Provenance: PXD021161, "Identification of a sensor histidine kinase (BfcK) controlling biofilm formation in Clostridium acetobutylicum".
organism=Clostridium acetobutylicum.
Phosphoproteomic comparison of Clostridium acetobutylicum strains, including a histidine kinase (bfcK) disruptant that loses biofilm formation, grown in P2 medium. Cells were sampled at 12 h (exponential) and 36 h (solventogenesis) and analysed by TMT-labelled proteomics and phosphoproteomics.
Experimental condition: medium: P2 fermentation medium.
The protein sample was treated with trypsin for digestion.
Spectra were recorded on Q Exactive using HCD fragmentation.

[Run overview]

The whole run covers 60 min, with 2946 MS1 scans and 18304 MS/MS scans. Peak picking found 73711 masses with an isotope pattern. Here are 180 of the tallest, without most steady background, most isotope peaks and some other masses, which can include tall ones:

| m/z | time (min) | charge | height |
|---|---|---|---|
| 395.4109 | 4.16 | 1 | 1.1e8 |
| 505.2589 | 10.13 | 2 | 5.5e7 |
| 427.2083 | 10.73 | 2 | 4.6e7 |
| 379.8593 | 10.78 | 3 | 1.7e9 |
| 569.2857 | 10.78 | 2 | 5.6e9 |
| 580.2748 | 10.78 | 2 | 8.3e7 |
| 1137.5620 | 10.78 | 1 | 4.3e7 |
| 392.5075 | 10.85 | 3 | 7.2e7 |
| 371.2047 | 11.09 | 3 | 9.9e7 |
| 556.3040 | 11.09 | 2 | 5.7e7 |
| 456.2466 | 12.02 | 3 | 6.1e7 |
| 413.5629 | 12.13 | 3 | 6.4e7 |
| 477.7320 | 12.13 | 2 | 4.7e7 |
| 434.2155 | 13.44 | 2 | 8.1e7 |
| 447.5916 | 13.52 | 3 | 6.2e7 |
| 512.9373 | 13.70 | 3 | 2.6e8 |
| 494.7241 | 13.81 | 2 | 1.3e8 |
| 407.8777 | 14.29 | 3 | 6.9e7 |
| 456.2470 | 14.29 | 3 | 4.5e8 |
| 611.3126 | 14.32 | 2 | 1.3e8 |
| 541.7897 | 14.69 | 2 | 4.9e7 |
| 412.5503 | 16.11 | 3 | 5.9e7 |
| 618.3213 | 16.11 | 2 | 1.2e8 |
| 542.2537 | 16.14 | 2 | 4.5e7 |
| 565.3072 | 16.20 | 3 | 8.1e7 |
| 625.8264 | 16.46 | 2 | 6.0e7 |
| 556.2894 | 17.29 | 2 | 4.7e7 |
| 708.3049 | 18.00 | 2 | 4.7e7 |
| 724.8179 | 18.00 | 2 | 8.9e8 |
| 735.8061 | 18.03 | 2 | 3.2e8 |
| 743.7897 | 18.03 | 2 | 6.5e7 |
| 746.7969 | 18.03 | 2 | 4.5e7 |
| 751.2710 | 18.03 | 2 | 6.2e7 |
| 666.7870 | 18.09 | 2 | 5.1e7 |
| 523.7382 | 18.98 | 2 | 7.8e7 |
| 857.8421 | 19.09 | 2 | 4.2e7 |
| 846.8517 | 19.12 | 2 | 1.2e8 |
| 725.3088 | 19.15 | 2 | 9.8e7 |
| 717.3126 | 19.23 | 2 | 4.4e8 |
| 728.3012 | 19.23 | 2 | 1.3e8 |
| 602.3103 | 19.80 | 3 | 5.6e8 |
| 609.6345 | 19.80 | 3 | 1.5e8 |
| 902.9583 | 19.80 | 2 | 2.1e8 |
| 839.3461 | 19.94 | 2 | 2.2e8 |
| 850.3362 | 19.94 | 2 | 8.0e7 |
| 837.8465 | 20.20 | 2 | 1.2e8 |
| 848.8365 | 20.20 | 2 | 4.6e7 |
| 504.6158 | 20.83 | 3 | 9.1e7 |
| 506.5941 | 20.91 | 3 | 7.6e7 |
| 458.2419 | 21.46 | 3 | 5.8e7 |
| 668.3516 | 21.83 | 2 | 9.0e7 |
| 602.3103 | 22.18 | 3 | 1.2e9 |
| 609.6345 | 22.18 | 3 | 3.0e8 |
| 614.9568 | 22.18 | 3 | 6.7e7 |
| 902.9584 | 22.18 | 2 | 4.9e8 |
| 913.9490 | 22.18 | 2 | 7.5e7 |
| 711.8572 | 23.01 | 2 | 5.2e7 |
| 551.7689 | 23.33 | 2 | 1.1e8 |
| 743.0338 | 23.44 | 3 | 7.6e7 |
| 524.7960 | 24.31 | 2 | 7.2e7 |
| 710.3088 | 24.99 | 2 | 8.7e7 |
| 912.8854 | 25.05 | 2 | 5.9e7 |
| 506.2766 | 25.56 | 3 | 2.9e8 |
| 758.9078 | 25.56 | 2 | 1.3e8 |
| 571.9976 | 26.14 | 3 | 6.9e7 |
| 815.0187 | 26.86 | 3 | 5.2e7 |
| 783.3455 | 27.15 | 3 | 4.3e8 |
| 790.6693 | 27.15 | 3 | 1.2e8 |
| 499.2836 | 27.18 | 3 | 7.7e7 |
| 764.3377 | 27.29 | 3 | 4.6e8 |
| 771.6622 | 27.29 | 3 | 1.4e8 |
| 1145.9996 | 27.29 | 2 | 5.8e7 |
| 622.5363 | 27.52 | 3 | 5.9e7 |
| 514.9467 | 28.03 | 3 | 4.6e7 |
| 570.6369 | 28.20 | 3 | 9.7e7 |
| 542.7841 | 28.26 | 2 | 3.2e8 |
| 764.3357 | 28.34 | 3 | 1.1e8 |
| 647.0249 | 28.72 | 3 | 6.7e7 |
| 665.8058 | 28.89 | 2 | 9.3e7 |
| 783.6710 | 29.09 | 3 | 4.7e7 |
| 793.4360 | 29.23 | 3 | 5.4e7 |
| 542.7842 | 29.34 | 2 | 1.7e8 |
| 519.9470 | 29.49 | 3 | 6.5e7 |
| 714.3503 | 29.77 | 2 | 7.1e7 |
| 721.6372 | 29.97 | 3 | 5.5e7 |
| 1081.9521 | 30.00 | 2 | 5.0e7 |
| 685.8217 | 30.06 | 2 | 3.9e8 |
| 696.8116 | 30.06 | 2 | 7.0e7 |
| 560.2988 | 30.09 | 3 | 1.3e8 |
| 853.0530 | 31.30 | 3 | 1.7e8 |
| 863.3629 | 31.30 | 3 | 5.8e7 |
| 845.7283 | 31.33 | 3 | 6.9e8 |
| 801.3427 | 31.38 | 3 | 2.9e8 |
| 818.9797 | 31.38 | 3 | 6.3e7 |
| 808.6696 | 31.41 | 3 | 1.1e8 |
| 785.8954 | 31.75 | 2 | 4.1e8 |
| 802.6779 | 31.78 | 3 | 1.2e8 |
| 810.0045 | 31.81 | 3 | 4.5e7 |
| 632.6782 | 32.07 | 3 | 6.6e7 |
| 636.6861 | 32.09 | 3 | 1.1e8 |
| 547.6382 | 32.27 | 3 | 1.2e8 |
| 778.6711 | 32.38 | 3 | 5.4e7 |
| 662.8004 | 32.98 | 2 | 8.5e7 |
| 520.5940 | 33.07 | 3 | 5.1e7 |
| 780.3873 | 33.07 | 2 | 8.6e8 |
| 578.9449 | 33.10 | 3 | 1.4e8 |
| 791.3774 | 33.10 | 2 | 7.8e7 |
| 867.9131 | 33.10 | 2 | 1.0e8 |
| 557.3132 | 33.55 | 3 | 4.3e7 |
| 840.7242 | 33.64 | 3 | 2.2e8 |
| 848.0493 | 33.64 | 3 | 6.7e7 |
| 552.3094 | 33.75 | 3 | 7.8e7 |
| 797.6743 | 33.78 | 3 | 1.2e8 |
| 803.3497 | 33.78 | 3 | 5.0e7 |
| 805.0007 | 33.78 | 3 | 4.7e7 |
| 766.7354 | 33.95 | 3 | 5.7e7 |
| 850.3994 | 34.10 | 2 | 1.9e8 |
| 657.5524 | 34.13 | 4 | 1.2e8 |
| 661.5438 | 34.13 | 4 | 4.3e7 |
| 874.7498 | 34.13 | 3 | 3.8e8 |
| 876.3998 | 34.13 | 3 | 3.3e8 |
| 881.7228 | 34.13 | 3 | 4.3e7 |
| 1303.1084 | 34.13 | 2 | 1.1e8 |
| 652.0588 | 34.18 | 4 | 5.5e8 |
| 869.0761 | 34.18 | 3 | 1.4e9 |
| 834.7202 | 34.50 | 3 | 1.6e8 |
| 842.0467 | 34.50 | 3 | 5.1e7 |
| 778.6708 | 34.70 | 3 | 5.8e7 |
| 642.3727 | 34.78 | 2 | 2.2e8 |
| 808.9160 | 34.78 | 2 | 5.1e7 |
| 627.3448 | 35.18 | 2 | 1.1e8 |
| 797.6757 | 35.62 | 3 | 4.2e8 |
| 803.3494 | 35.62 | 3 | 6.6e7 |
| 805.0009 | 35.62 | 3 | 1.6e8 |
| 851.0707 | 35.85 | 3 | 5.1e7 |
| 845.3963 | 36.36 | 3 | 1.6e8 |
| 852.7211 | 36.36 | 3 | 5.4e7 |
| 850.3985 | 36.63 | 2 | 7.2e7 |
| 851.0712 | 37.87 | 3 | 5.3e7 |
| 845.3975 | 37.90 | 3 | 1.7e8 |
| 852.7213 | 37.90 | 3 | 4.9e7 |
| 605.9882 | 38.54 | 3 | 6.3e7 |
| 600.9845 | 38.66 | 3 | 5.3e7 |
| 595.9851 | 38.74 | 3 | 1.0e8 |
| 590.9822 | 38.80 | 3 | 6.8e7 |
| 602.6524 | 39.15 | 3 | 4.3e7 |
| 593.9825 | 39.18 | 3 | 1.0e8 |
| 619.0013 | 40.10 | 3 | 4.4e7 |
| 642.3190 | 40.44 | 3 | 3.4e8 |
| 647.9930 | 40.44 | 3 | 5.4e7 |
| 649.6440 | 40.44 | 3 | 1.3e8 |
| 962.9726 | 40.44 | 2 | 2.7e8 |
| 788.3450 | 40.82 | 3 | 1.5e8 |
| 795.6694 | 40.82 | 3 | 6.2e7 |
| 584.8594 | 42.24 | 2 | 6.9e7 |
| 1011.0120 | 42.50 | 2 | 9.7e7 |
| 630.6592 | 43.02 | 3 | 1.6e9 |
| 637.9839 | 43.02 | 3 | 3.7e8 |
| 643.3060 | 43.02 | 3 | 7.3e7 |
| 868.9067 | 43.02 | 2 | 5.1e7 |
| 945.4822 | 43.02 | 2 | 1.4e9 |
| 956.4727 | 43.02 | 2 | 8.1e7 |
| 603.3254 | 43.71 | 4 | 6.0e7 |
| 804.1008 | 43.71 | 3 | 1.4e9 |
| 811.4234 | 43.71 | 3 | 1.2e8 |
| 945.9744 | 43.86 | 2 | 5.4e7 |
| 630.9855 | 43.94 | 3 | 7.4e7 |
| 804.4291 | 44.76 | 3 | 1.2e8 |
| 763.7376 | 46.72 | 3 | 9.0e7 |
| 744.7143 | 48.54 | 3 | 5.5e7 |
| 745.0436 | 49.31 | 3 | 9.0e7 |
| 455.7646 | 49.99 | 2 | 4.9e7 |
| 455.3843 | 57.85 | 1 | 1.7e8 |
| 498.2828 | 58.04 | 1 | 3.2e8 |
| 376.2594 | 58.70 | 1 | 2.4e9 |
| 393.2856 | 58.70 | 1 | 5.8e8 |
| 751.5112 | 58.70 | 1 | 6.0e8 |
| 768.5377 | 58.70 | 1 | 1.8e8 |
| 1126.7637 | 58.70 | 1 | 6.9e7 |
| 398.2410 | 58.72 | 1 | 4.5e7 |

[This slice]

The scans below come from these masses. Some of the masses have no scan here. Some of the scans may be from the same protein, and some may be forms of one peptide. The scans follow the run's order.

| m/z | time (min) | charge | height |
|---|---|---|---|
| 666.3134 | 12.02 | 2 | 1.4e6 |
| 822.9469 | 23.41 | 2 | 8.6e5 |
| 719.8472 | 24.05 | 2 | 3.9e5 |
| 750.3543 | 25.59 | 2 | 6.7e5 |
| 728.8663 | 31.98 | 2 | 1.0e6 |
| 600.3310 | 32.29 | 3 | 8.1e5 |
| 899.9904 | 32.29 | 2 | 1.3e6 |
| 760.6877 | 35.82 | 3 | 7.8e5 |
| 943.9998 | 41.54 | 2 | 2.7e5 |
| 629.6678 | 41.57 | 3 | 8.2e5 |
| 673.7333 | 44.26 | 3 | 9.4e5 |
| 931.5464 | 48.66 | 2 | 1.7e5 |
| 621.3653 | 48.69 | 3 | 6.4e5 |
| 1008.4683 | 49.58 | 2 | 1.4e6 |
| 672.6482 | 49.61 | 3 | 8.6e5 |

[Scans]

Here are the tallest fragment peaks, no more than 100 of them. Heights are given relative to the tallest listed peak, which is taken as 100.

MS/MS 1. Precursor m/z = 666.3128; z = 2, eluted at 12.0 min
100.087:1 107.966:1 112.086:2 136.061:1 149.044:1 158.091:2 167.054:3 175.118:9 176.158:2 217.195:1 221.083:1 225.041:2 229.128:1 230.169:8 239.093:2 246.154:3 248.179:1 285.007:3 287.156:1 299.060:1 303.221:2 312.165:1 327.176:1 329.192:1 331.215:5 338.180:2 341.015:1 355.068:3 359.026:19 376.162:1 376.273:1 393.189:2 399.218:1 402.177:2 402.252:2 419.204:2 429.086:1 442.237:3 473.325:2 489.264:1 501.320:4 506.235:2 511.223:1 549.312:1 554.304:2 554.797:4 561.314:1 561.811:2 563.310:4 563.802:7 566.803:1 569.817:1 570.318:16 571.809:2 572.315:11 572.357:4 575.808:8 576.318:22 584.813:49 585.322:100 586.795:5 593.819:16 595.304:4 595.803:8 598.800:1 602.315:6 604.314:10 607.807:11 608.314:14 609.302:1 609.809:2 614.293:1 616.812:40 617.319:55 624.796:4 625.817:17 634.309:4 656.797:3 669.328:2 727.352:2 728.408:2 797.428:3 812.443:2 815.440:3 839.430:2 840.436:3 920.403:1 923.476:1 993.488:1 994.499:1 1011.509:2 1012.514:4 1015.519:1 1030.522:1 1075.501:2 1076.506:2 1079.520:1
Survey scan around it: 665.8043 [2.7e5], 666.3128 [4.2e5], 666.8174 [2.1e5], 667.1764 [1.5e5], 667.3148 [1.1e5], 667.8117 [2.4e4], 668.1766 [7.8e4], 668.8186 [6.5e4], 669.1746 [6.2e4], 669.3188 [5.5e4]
Likeliest peptide: [+229.1629]-TAVAS[+79.9663]SSPM[+15.9949]R (weak, 60%); or [+229.1629]-TAVASS[+79.9663]SPM[+15.9949]R (weak, 40%)
Positional isomers that this scan does not fully resolve.
Explained peaks for the first candidate: [(112.086, "imm. R-NH3"), (158.091, "y1-NH3"), (175.118, "y1"), (230.169, "cleaved tag"), (303.221, "a1"), (331.215, "b1"), (402.177, "y3-NH3"), (402.252, "b2"), (419.204, "y3"), (442.237, "y4-CH4SO"), (473.325, "a3"), (501.320, "b3"), (506.235, "y4"), (572.357, "b4"), (617.319, "p-H3PO4²⁺"), (634.309, "p-CH4SO²⁺"), (728.408, "b6-H3PO4"), (815.440, "b7-H3PO4")]

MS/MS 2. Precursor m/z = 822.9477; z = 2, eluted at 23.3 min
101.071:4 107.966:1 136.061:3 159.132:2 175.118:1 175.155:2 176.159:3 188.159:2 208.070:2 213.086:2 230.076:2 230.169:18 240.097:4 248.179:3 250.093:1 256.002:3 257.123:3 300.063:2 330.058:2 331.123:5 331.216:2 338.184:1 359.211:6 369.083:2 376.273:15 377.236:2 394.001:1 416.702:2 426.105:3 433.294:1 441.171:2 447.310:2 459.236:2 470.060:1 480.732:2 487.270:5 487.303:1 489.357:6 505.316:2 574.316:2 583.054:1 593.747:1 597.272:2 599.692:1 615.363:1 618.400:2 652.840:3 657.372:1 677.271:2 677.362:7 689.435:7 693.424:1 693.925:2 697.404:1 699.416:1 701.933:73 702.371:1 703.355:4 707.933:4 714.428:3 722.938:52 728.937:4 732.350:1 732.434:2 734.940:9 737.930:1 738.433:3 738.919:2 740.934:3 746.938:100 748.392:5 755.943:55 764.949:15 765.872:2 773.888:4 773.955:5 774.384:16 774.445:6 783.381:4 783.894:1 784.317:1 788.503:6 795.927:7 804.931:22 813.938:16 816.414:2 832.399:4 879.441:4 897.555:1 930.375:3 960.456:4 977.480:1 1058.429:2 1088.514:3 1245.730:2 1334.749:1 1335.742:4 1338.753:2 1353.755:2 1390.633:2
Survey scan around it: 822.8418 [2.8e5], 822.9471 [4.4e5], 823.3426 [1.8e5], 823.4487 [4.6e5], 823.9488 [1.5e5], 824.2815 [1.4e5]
Likeliest peptide: unknown

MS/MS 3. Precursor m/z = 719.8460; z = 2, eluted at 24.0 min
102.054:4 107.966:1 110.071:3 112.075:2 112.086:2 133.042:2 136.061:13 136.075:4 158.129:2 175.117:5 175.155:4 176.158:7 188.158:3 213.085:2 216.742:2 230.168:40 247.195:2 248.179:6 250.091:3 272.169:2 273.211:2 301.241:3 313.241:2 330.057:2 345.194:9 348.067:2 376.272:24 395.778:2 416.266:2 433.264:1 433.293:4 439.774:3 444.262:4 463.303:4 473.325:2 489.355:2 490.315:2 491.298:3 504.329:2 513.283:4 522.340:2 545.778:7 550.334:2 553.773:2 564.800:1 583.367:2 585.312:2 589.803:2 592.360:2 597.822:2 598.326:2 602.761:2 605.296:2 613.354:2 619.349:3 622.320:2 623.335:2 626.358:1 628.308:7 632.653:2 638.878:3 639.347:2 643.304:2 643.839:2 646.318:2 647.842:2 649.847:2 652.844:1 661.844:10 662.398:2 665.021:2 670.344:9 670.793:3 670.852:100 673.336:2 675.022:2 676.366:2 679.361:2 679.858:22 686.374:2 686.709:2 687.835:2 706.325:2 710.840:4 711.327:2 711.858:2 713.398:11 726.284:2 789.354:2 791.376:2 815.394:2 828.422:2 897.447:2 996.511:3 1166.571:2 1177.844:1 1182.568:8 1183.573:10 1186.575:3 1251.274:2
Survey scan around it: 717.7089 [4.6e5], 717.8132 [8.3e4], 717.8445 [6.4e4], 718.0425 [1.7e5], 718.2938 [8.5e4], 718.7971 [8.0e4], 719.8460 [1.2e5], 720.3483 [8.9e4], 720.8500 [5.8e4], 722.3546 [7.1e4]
Likeliest peptide: [+229.1629]-DVS[+79.9663]DYSSK[+229.1629] (very strong, 99%)
Explained peaks: [(136.075, "imm. Y"), (230.168, "cleaved tag"), (345.194, "b1"), (376.272, "y1"), (416.266, "a2"), (444.262, "b2"), (463.303, "y2"), (513.283, "b3-H3PO4"), (550.334, "y3"), (628.308, "b4-H3PO4"), (670.852, "p-H3PO4²⁺"), (710.840, "p-H2O²⁺"), (711.327, "p-NH3²⁺"), (713.398, "y4"), (726.284, "b4"), (791.376, "b5-H3PO4"), (828.422, "y5"), (897.447, "y6-H3PO4"), (996.511, "y7-H3PO4")]

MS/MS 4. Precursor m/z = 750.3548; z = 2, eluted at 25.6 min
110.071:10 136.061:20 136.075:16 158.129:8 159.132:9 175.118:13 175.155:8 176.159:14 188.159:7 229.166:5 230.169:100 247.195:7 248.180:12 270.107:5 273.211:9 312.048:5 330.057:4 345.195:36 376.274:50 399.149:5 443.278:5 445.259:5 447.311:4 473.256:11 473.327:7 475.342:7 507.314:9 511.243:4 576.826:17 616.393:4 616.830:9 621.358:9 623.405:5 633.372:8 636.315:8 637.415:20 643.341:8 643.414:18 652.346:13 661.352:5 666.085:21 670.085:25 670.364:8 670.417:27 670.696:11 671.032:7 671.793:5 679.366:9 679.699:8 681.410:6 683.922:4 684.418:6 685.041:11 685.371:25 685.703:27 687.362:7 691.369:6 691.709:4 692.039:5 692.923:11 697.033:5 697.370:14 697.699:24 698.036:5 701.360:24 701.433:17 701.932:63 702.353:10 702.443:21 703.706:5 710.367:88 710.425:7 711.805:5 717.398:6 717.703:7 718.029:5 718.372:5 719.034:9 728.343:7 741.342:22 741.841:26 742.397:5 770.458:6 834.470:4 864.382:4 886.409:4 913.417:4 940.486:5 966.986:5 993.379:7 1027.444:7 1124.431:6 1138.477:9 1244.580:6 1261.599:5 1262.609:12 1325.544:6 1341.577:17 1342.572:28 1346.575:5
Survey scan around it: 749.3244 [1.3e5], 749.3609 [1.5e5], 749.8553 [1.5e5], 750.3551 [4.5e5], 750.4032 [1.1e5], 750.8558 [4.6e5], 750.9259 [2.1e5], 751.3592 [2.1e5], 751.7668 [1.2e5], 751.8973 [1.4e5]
Likeliest peptide: [+229.1629]-DQYY[+79.9663]NMK[+229.1629] (very strong, 99%)
Explained peaks: [(136.075, "imm. Y"), (230.169, "cleaved tag"), (345.195, "b1"), (376.274, "y1"), (445.259, "a2"), (473.256, "b2"), (507.314, "y2"), (621.358, "y3"), (636.315, "b3"), (701.360, "p-H3PO4²⁺"), (741.342, "p-H2O²⁺"), (741.841, "p-NH3²⁺"), (864.382, "y4"), (993.379, "b5"), (1027.444, "y5"), (1124.431, "b6"), (1138.477, "y6-NH3")]

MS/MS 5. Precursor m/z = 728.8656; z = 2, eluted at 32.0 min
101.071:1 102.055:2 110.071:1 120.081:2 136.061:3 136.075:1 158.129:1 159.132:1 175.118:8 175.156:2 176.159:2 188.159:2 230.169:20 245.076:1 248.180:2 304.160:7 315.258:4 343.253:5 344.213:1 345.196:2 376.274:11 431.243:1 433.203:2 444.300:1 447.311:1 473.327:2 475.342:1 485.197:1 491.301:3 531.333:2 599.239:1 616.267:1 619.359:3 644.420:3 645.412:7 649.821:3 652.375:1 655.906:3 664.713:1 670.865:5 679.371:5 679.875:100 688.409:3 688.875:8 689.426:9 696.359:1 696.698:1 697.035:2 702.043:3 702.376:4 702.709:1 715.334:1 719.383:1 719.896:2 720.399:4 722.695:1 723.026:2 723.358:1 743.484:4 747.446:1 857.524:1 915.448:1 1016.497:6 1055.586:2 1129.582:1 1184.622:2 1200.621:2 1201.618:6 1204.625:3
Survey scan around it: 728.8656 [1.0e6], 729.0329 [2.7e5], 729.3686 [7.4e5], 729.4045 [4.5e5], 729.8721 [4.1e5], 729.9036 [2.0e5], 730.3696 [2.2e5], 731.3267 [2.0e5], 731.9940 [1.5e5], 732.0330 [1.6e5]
Likeliest peptide: [+229.1629]-ITSIVNS[+79.9663]EER (very strong, 99%)
Explained peaks: [(102.055, "imm. E"), (175.118, "y1"), (230.169, "cleaved tag"), (304.160, "y2"), (315.258, "a1"), (343.253, "b1"), (433.203, "y3"), (444.300, "b2"), (531.333, "b3"), (616.267, "y5-H3PO4"), (644.420, "b4"), (679.875, "p-H3PO4²⁺"), (715.334, "y6-H3PO4"), (743.484, "b5"), (857.524, "b6"), (915.448, "y8-H3PO4"), (1016.497, "y9-H3PO4"), (1055.586, "b8-H3PO4"), (1184.622, "b9-H3PO4")]

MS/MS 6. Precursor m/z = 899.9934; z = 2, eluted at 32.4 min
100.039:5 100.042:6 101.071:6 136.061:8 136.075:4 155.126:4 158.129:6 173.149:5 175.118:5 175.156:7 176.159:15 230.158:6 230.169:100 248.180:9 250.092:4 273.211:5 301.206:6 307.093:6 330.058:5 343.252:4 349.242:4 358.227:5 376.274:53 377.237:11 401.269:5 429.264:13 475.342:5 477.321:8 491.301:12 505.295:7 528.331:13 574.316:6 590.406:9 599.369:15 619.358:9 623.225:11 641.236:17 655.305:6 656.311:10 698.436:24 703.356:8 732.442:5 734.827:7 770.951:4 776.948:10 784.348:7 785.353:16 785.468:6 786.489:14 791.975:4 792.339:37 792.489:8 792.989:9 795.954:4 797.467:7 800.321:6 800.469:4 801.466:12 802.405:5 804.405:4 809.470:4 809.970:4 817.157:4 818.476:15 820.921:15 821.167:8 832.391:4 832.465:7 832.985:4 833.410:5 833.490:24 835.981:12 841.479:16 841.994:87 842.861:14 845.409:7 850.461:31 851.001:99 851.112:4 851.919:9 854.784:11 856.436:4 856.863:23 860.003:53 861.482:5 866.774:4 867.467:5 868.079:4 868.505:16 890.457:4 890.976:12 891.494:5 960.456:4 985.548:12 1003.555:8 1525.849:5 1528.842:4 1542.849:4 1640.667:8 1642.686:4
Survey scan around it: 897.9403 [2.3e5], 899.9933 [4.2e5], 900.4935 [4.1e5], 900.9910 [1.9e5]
Likeliest peptide: [+229.1629]-AGAVAVST[+79.9663]GGELTK[+229.1629] (strong, 90%); or [+229.1629]-AGAVAVS[+79.9663]TGGELTK[+229.1629] (very weak, 5%)
Positional isomers that this scan does not fully resolve.
Explained peaks for the first candidate: [(230.169, "cleaved tag"), (273.211, "a1"), (301.206, "b1"), (358.227, "b2"), (376.274, "y1"), (401.269, "a3"), (429.264, "b3"), (477.321, "y2"), (528.331, "b4"), (590.406, "y3"), (599.369, "b5"), (698.436, "b6"), (785.468, "b7"), (833.490, "y6"), (851.001, "p-H3PO4²⁺"), (868.505, "b8-H3PO4"), (890.976, "p-H2O²⁺"), (1003.555, "y8-H3PO4")]

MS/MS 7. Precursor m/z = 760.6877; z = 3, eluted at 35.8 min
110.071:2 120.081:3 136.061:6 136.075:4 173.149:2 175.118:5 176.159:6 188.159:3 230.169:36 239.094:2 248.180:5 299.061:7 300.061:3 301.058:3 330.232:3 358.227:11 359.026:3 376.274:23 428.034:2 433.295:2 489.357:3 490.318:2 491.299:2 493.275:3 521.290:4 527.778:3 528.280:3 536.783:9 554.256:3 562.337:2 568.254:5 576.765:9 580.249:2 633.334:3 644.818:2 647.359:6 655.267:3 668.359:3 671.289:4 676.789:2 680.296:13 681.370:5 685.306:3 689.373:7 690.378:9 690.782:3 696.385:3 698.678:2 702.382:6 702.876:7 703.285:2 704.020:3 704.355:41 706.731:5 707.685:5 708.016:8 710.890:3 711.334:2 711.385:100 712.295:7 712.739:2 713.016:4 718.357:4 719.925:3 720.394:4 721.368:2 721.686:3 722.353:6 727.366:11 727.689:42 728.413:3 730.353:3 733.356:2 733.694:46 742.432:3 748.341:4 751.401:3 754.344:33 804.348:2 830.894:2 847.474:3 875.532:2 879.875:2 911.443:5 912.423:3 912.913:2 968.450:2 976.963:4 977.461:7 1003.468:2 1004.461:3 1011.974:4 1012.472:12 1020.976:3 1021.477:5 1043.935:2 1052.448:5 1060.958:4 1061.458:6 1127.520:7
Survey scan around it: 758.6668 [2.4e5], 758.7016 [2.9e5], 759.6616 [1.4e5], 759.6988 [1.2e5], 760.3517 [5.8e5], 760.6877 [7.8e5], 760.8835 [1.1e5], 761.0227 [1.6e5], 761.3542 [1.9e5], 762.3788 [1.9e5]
Likeliest peptide: unassigned

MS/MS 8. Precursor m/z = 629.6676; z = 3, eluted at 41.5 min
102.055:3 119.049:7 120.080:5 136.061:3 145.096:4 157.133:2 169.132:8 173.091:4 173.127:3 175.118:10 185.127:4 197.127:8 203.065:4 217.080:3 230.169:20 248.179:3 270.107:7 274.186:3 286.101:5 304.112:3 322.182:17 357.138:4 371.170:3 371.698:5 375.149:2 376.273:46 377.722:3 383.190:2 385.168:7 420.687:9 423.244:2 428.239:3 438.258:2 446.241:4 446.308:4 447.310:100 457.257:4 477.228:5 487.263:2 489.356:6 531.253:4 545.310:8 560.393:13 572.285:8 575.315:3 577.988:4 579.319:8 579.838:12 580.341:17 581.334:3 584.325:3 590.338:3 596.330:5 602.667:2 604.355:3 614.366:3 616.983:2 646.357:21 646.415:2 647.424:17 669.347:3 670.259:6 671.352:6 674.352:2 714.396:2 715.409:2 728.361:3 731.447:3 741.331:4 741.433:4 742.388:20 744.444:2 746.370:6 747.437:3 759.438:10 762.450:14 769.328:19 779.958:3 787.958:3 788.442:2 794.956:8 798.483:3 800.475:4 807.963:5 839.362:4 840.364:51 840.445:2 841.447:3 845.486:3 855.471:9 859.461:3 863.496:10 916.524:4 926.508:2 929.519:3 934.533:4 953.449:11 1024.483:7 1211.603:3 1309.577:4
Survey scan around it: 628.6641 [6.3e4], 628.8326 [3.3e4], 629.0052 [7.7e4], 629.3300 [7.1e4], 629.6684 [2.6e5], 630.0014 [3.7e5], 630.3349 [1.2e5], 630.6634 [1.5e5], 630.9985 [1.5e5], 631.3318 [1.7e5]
Likeliest peptide: [+229.1629]-SAS[+79.9663]DVALATDSIAK[+229.1629] (moderate, 75%); or [+229.1629]-S[+79.9663]ASDVALATDSIAK[+229.1629] (very weak, 20%)
Positional isomers that this scan does not fully resolve.
Explained peaks for the first candidate: [(145.096, "int(AT-CO)"), (157.133, "int(AL-CO)"), (173.091, "int(AT)"), (185.127, "int(AL)"), (203.065, "int(DS)"), (217.080, "int(TD)"), (230.169, "cleaved tag"), (286.101, "int(TDS-H2O)"), (304.112, "int(TDS)"), (375.149, "int(ATDS)"), (376.273, "y1"), (423.244, "y6-H2O²⁺"), (447.310, "y2"), (457.257, "b3-H3PO4"), (560.393, "y3"), (572.285, "b4-H3PO4"), (647.424, "y4"), (670.259, "b4"), (671.352, "b5-H3PO4"), (741.331, "a5"), (742.388, "b6-H3PO4"), (744.444, "y5-H2O"), (762.450, "y5"), (769.328, "b5"), (840.364, "b6"), (845.486, "y6-H2O"), (855.471, "b7-H3PO4"), (863.496, "y6"), (916.524, "y7-H2O"), (926.508, "b8-H3PO4"), (934.533, "y7"), (953.449, "b7"), (1024.483, "b8"), (1309.577, "b11-H2O")]

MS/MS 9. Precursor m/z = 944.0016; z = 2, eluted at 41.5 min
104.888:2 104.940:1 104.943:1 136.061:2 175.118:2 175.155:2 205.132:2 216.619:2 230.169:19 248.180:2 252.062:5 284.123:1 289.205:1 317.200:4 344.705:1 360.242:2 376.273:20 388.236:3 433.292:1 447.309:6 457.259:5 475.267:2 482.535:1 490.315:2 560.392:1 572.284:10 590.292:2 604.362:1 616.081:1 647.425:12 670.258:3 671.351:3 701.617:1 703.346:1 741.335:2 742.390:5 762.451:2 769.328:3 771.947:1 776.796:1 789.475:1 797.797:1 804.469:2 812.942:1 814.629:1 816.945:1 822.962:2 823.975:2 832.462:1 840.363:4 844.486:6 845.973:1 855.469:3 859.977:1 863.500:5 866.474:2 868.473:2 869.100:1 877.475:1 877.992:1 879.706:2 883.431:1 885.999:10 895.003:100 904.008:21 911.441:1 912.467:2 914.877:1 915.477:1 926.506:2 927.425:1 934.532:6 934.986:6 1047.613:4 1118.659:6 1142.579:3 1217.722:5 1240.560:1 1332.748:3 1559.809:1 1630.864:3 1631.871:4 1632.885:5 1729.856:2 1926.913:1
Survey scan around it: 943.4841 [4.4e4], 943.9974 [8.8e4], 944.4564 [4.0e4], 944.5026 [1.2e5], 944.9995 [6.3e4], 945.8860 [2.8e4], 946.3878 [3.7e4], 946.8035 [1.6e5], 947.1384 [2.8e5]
Likeliest peptide: [+229.1629]-SAS[+79.9663]DVALATDSIAK[+229.1629] (very strong, 99%)
Explained peaks: [(230.169, "cleaved tag"), (289.205, "a1"), (317.200, "b1"), (360.242, "a2"), (376.273, "y1"), (388.236, "b2"), (447.309, "y2"), (457.259, "b3-H3PO4"), (560.392, "y3"), (572.284, "b4-H3PO4"), (647.425, "y4"), (670.258, "b4"), (671.351, "b5-H3PO4"), (741.335, "a5"), (742.390, "b6-H3PO4"), (762.451, "y5"), (769.328, "b5"), (840.363, "b6"), (855.469, "b7-H3PO4"), (863.500, "y6"), (895.003, "p-H3PO4²⁺"), (926.506, "b8-H3PO4"), (934.532, "y7"), (934.986, "p-H2O²⁺"), (1047.613, "y8"), (1118.659, "y9"), (1142.579, "b10-H3PO4"), (1217.722, "y10"), (1240.560, "b10"), (1332.748, "y11")]

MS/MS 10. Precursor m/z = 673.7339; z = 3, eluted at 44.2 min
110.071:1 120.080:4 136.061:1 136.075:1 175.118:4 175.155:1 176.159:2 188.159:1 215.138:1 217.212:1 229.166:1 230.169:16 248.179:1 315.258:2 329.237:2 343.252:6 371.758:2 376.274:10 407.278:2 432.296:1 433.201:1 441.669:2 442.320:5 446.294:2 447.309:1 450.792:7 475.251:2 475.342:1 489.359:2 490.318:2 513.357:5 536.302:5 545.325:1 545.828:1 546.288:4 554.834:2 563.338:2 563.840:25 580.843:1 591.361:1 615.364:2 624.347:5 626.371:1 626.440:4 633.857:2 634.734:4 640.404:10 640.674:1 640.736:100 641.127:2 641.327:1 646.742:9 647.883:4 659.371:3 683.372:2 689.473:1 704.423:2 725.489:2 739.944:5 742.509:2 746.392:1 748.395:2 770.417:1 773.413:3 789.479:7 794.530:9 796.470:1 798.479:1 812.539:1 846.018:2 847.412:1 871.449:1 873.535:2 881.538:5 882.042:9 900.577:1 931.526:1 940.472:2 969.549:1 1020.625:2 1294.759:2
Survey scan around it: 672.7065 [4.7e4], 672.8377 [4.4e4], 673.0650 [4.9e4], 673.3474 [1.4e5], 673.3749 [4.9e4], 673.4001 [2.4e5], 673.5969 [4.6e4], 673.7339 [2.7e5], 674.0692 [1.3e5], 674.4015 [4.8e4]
Likeliest peptide: [+229.1629]-LVAIVS[+79.9663]PESAPIK[+229.1629]R picked at isotope +1 (very strong, 99%)
Explained peaks: [(175.118, "y1"), (230.169, "cleaved tag"), (315.258, "a1"), (343.252, "b1"), (371.758, "y4²⁺"), (407.278, "y5²⁺"), (442.320, "b2"), (450.792, "y6²⁺"), (513.357, "b3"), (554.834, "y8-H2O²⁺"), (563.840, "y8²⁺"), (626.440, "b4"), (640.736, "p-H3PO4³⁺"), (647.883, "y10-H3PO4²⁺"), (704.423, "y11-H3PO4²⁺"), (725.489, "y4-NH3"), (739.944, "y12-H3PO4²⁺"), (742.509, "y4"), (789.479, "y13-H3PO4²⁺"), (794.530, "b6-H3PO4"), (900.577, "y6"), (1020.625, "b8-H3PO4"), (1294.759, "y10-H3PO4")]

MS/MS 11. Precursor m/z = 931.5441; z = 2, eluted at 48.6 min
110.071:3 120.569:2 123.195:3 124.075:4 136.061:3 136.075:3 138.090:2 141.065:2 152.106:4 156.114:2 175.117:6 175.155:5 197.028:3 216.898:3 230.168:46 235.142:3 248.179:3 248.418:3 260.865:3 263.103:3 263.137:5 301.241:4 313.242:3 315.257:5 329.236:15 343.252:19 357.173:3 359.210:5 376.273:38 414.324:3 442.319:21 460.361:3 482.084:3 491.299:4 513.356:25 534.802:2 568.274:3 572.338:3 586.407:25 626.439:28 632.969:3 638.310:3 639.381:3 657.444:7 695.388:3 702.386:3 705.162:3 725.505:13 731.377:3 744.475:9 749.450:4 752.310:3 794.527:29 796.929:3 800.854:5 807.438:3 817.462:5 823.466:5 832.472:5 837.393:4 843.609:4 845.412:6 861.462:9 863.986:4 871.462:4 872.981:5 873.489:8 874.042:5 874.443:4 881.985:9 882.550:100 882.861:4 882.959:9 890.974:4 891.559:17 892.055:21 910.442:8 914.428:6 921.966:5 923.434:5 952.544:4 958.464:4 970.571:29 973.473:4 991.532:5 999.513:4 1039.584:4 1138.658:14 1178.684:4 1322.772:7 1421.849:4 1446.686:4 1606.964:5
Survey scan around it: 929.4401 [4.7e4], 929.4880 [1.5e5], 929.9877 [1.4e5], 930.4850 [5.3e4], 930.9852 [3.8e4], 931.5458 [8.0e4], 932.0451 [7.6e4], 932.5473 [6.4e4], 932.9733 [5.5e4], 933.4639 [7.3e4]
Likeliest peptide: [+229.1629]-LVAIVS[+79.9663]PESAPIK[+229.1629] (very strong, 99%)
Explained peaks: [(230.168, "cleaved tag"), (315.257, "a1"), (343.252, "b1"), (376.273, "y1"), (414.324, "a2"), (442.319, "b2"), (513.356, "b3"), (586.407, "y3"), (626.439, "b4"), (657.444, "y4"), (725.505, "b5"), (744.475, "y5"), (794.527, "b6-H3PO4"), (882.550, "p-H3PO4²⁺"), (970.571, "y7"), (1039.584, "y8-H3PO4"), (1138.658, "y9-H3PO4"), (1178.684, "b10-H3PO4"), (1322.772, "y11-H3PO4"), (1421.849, "y12-H3PO4")]

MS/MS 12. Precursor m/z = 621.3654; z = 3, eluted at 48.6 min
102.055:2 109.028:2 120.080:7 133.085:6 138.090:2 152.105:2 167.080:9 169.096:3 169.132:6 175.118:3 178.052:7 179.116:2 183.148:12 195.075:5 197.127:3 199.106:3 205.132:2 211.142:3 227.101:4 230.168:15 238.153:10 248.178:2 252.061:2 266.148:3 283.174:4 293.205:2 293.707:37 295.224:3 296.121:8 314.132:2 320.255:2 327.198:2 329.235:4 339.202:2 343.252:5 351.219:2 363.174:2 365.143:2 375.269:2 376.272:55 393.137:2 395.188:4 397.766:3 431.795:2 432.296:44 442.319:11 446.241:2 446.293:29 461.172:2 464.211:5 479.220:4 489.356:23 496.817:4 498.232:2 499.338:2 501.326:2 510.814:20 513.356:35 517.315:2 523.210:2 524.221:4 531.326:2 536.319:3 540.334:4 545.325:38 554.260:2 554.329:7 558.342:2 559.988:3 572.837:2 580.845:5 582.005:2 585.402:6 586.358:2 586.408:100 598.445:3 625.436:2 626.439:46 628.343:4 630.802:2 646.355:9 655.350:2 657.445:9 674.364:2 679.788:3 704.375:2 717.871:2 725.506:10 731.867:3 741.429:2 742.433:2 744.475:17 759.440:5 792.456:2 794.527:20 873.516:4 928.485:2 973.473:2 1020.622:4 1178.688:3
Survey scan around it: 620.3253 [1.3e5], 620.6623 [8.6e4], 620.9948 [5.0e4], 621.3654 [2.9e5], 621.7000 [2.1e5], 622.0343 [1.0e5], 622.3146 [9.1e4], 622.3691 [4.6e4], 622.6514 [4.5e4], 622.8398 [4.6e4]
The same neutral mass as scan 11, in a different charge state and at about the same time. Recurring here: scan 11's b2, b3, b4, b5, y1, y3, y4 and y5.
Likeliest peptide: [+229.1629]-LVAIVS[+79.9663]PESAPIK[+229.1629] (very strong, 99%)
Explained peaks: [(102.055, "imm. E"), (169.096, "int(AP)"), (183.148, "int(PI-CO)"), (199.106, "int(PE-CO)"), (211.142, "int(PI)"), (227.101, "int(PE)"), (230.168, "cleaved tag"), (293.707, "y3²⁺"), (296.121, "int(PES-H2O)"), (314.132, "int(PES)"), (343.252, "b1"), (376.272, "y1"), (442.319, "b2"), (489.356, "y2"), (513.356, "b3"), (586.408, "y3"), (598.445, "a4"), (626.439, "b4"), (657.445, "y4"), (725.506, "b5"), (744.475, "y5"), (794.527, "b6-H3PO4"), (873.516, "y6"), (1020.622, "b8-H3PO4"), (1178.688, "b10-H3PO4")]

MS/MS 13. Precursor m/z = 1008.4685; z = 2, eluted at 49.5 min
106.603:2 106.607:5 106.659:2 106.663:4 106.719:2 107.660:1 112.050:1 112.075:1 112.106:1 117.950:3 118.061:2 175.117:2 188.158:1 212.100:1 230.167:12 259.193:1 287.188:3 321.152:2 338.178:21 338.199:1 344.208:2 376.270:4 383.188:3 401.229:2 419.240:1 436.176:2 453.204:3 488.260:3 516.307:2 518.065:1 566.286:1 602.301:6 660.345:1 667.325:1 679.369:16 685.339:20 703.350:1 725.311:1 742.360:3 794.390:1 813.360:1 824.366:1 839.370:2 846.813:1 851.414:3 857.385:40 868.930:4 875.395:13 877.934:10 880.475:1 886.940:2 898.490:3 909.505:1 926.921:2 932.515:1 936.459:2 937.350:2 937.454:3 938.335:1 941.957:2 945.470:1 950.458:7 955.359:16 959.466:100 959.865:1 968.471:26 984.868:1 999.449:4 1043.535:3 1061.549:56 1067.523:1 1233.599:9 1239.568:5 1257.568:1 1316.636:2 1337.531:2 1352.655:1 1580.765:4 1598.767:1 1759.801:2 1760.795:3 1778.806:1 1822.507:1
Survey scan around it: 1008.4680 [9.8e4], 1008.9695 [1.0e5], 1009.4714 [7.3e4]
Likeliest peptide: [+229.1629]-GGGSNT[+79.9663]GDPLGDIIDRY (very strong, 99%)
Explained peaks: [(230.167, "cleaved tag"), (259.193, "a1"), (287.188, "b1"), (321.152, "y2-NH3"), (338.178, "y2"), (344.208, "b2"), (383.188, "int(GDPL)"), (401.229, "b3"), (436.176, "y3-NH3"), (453.204, "y3"), (488.260, "b4"), (566.286, "y4"), (602.301, "b5"), (679.369, "y5"), (685.339, "b6-H3PO4"), (742.360, "b7-H3PO4"), (794.390, "y6"), (851.414, "y7"), (857.385, "b8-H3PO4"), (868.930, "b16-H3PO4²⁺"), (937.350, "b8-H2O"), (938.335, "b8-NH3"), (955.359, "b8"), (959.466, "p-H3PO4²⁺"), (999.449, "p-H2O²⁺"), (1043.535, "y9-H2O"), (1061.549, "y9"), (1067.523, "b10-H3PO4"), (1233.599, "y11"), (1239.568, "b12-H3PO4"), (1316.636, "y12-H3PO4"), (1337.531, "b12"), (1352.655, "b13-H3PO4"), (1580.765, "b15-H3PO4")]

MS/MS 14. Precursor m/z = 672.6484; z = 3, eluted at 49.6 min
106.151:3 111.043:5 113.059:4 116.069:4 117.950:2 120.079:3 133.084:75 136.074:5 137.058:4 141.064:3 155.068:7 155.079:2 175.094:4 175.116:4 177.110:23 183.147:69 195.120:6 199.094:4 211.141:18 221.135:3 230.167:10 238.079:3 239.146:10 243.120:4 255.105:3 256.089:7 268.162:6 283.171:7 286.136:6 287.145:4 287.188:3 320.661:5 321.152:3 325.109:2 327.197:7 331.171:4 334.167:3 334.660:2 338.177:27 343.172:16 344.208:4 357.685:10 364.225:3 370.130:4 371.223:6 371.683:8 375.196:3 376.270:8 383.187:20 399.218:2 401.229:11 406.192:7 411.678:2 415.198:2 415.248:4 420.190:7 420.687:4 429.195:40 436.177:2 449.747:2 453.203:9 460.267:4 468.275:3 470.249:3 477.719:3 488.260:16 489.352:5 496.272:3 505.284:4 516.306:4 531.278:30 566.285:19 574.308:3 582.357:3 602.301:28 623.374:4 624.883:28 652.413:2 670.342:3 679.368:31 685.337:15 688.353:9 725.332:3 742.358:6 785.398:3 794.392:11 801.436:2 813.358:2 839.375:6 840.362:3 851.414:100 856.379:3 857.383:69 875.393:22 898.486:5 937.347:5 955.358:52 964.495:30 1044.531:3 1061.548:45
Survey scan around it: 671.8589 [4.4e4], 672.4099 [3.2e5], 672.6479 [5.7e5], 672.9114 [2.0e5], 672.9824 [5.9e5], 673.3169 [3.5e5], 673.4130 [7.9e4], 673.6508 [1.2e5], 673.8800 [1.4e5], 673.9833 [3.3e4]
The same neutral mass as scan 13, at another charge and at about the same time. Shared peaks include that scan's b8, y2, y3, y4, y5, y6, y7 and y9.
Likeliest peptide: [+229.1629]-GGGSNT[+79.9663]GDPLGDIIDRY (very strong, 99%)
Explained peaks: [(136.074, "imm. Y"), (183.147, "int(PL-CO)"), (211.141, "int(PL)"), (230.167, "cleaved tag"), (268.162, "int(PLG)"), (286.136, "int(LGD)"), (287.188, "b1"), (321.152, "y2-NH3"), (338.177, "y2"), (344.208, "b2"), (383.187, "int(GDPL)"), (399.218, "int(LGDI)"), (401.229, "b3"), (436.177, "y3-NH3"), (453.203, "y3"), (460.267, "a4"), (470.249, "b4-H2O"), (488.260, "b4"), (496.272, "int(PLGDI)"), (531.278, "y9²⁺"), (566.285, "y4"), (574.308, "a5"), (602.301, "b5"), (679.368, "y5"), (685.337, "b6-H3PO4"), (742.358, "b7-H3PO4"), (794.392, "y6"), (851.414, "y7"), (857.383, "b8-H3PO4"), (937.347, "b8-H2O"), (955.358, "b8"), (964.495, "y8"), (1044.531, "y9-NH3"), (1061.548, "y9")]

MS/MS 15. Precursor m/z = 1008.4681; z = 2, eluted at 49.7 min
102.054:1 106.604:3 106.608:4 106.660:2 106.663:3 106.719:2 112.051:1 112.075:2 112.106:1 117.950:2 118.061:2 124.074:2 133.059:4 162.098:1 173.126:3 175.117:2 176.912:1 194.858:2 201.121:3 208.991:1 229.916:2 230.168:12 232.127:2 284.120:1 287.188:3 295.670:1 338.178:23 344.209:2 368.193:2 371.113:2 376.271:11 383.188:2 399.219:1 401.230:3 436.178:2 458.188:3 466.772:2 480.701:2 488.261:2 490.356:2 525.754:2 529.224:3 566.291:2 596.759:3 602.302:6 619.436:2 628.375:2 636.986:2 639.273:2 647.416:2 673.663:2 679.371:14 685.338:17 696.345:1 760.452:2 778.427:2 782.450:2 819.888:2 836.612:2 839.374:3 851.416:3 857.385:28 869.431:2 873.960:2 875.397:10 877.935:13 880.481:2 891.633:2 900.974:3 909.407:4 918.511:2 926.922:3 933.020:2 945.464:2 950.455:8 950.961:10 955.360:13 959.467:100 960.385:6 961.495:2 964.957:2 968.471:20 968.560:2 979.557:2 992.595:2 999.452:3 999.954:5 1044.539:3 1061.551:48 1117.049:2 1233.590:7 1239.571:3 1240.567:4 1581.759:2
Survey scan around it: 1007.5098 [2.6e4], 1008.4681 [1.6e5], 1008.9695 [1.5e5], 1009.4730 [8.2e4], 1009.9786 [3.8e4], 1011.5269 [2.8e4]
The same precursor as scan 13 and at about the same time. Shared peaks include scan 13's b5, b8, y2, y4, y5, y7, y9 and y11.
Likeliest peptide: [+229.1629]-GGGSNT[+79.9663]GDPLGDIIDRY (very strong, 99%)
Explained peaks: [(230.168, "cleaved tag"), (287.188, "b1"), (338.178, "y2"), (344.209, "b2"), (383.188, "int(GDPL)"), (399.219, "int(LGDI)"), (401.230, "b3"), (436.178, "y3-NH3"), (488.261, "b4"), (566.291, "y4"), (602.302, "b5"), (679.371, "y5"), (685.338, "b6-H3PO4"), (851.416, "y7"), (857.385, "b8-H3PO4"), (909.407, "b16-NH3²⁺"), (955.360, "b8"), (959.467, "p-H3PO4²⁺"), (999.452, "p-H2O²⁺"), (999.954, "p-H2O²⁺+i"), (1061.551, "y9"), (1233.590, "y11"), (1239.571, "b12-H3PO4"), (1240.567, "b12-H3PO4+i")]

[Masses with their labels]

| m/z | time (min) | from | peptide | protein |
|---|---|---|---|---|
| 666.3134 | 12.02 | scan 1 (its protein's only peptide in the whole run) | [+229.1629]-TAVAS[+79.9663]SSPM[+15.9949]R (site uncertain) | Predicted phosphatase (Q97LD0) (rests on one peptide) |
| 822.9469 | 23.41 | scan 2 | not assigned | - |
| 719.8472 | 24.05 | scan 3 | [+229.1629]-DVS[+79.9663]DYSSK[+229.1629] | Methyl-accepting chemotaxis protein (Q97LX1) |
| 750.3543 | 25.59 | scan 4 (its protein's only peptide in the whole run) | [+229.1629]-DQYY[+79.9663]NMK[+229.1629] | pepT (rests on one peptide) |
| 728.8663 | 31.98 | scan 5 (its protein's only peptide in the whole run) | [+229.1629]-ITSIVNS[+79.9663]EER | fliY (rests on one peptide) |
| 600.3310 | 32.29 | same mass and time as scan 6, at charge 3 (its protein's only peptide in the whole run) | [+229.1629]-AGAVAVST[+79.9663]GGELTK[+229.1629] (site uncertain) | kdgA (rests on one peptide) |
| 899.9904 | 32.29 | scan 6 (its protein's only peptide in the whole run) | [+229.1629]-AGAVAVST[+79.9663]GGELTK[+229.1629] (site uncertain) | kdgA (rests on one peptide) |
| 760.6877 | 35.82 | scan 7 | not assigned | - |
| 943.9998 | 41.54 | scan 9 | [+229.1629]-SAS[+79.9663]DVALATDSIAK[+229.1629] | Methyl-accepting chemotaxis protein (Q97LX1) |
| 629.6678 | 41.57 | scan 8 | [+229.1629]-SAS[+79.9663]DVALATDSIAK[+229.1629] (site uncertain) | Methyl-accepting chemotaxis protein (Q97LX1) |
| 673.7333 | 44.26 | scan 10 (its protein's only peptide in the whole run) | [+229.1629]-LVAIVS[+79.9663]PESAPIK[+229.1629]R picked at isotope +1 | CA_C1717 (rests on one peptide) |
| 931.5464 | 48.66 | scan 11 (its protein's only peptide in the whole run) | [+229.1629]-LVAIVS[+79.9663]PESAPIK[+229.1629] | CA_C1717 (rests on one peptide) |
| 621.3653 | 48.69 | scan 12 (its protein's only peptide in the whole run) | [+229.1629]-LVAIVS[+79.9663]PESAPIK[+229.1629] | CA_C1717 (rests on one peptide) |
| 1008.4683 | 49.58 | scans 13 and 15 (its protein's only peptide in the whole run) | [+229.1629]-GGGSNT[+79.9663]GDPLGDIIDRY | manY/levF (rests on one peptide) |
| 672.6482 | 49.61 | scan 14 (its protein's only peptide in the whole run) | [+229.1629]-GGGSNT[+79.9663]GDPLGDIIDRY | manY/levF (rests on one peptide) |

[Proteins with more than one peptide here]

- Scans 3, 8 and 9: 2 peptides of Methyl-accepting chemotaxis protein (CA_C0433, Q97LX1). These scans cover residues 161-174 and 416-423 of its 441 residues.
- Scans 10, 11 and 12: 2 peptides of Putative regulatory protein CA_C1717 (CA_C1717, Q97ID1). These scans cover residues 19-32 of its 92 residues.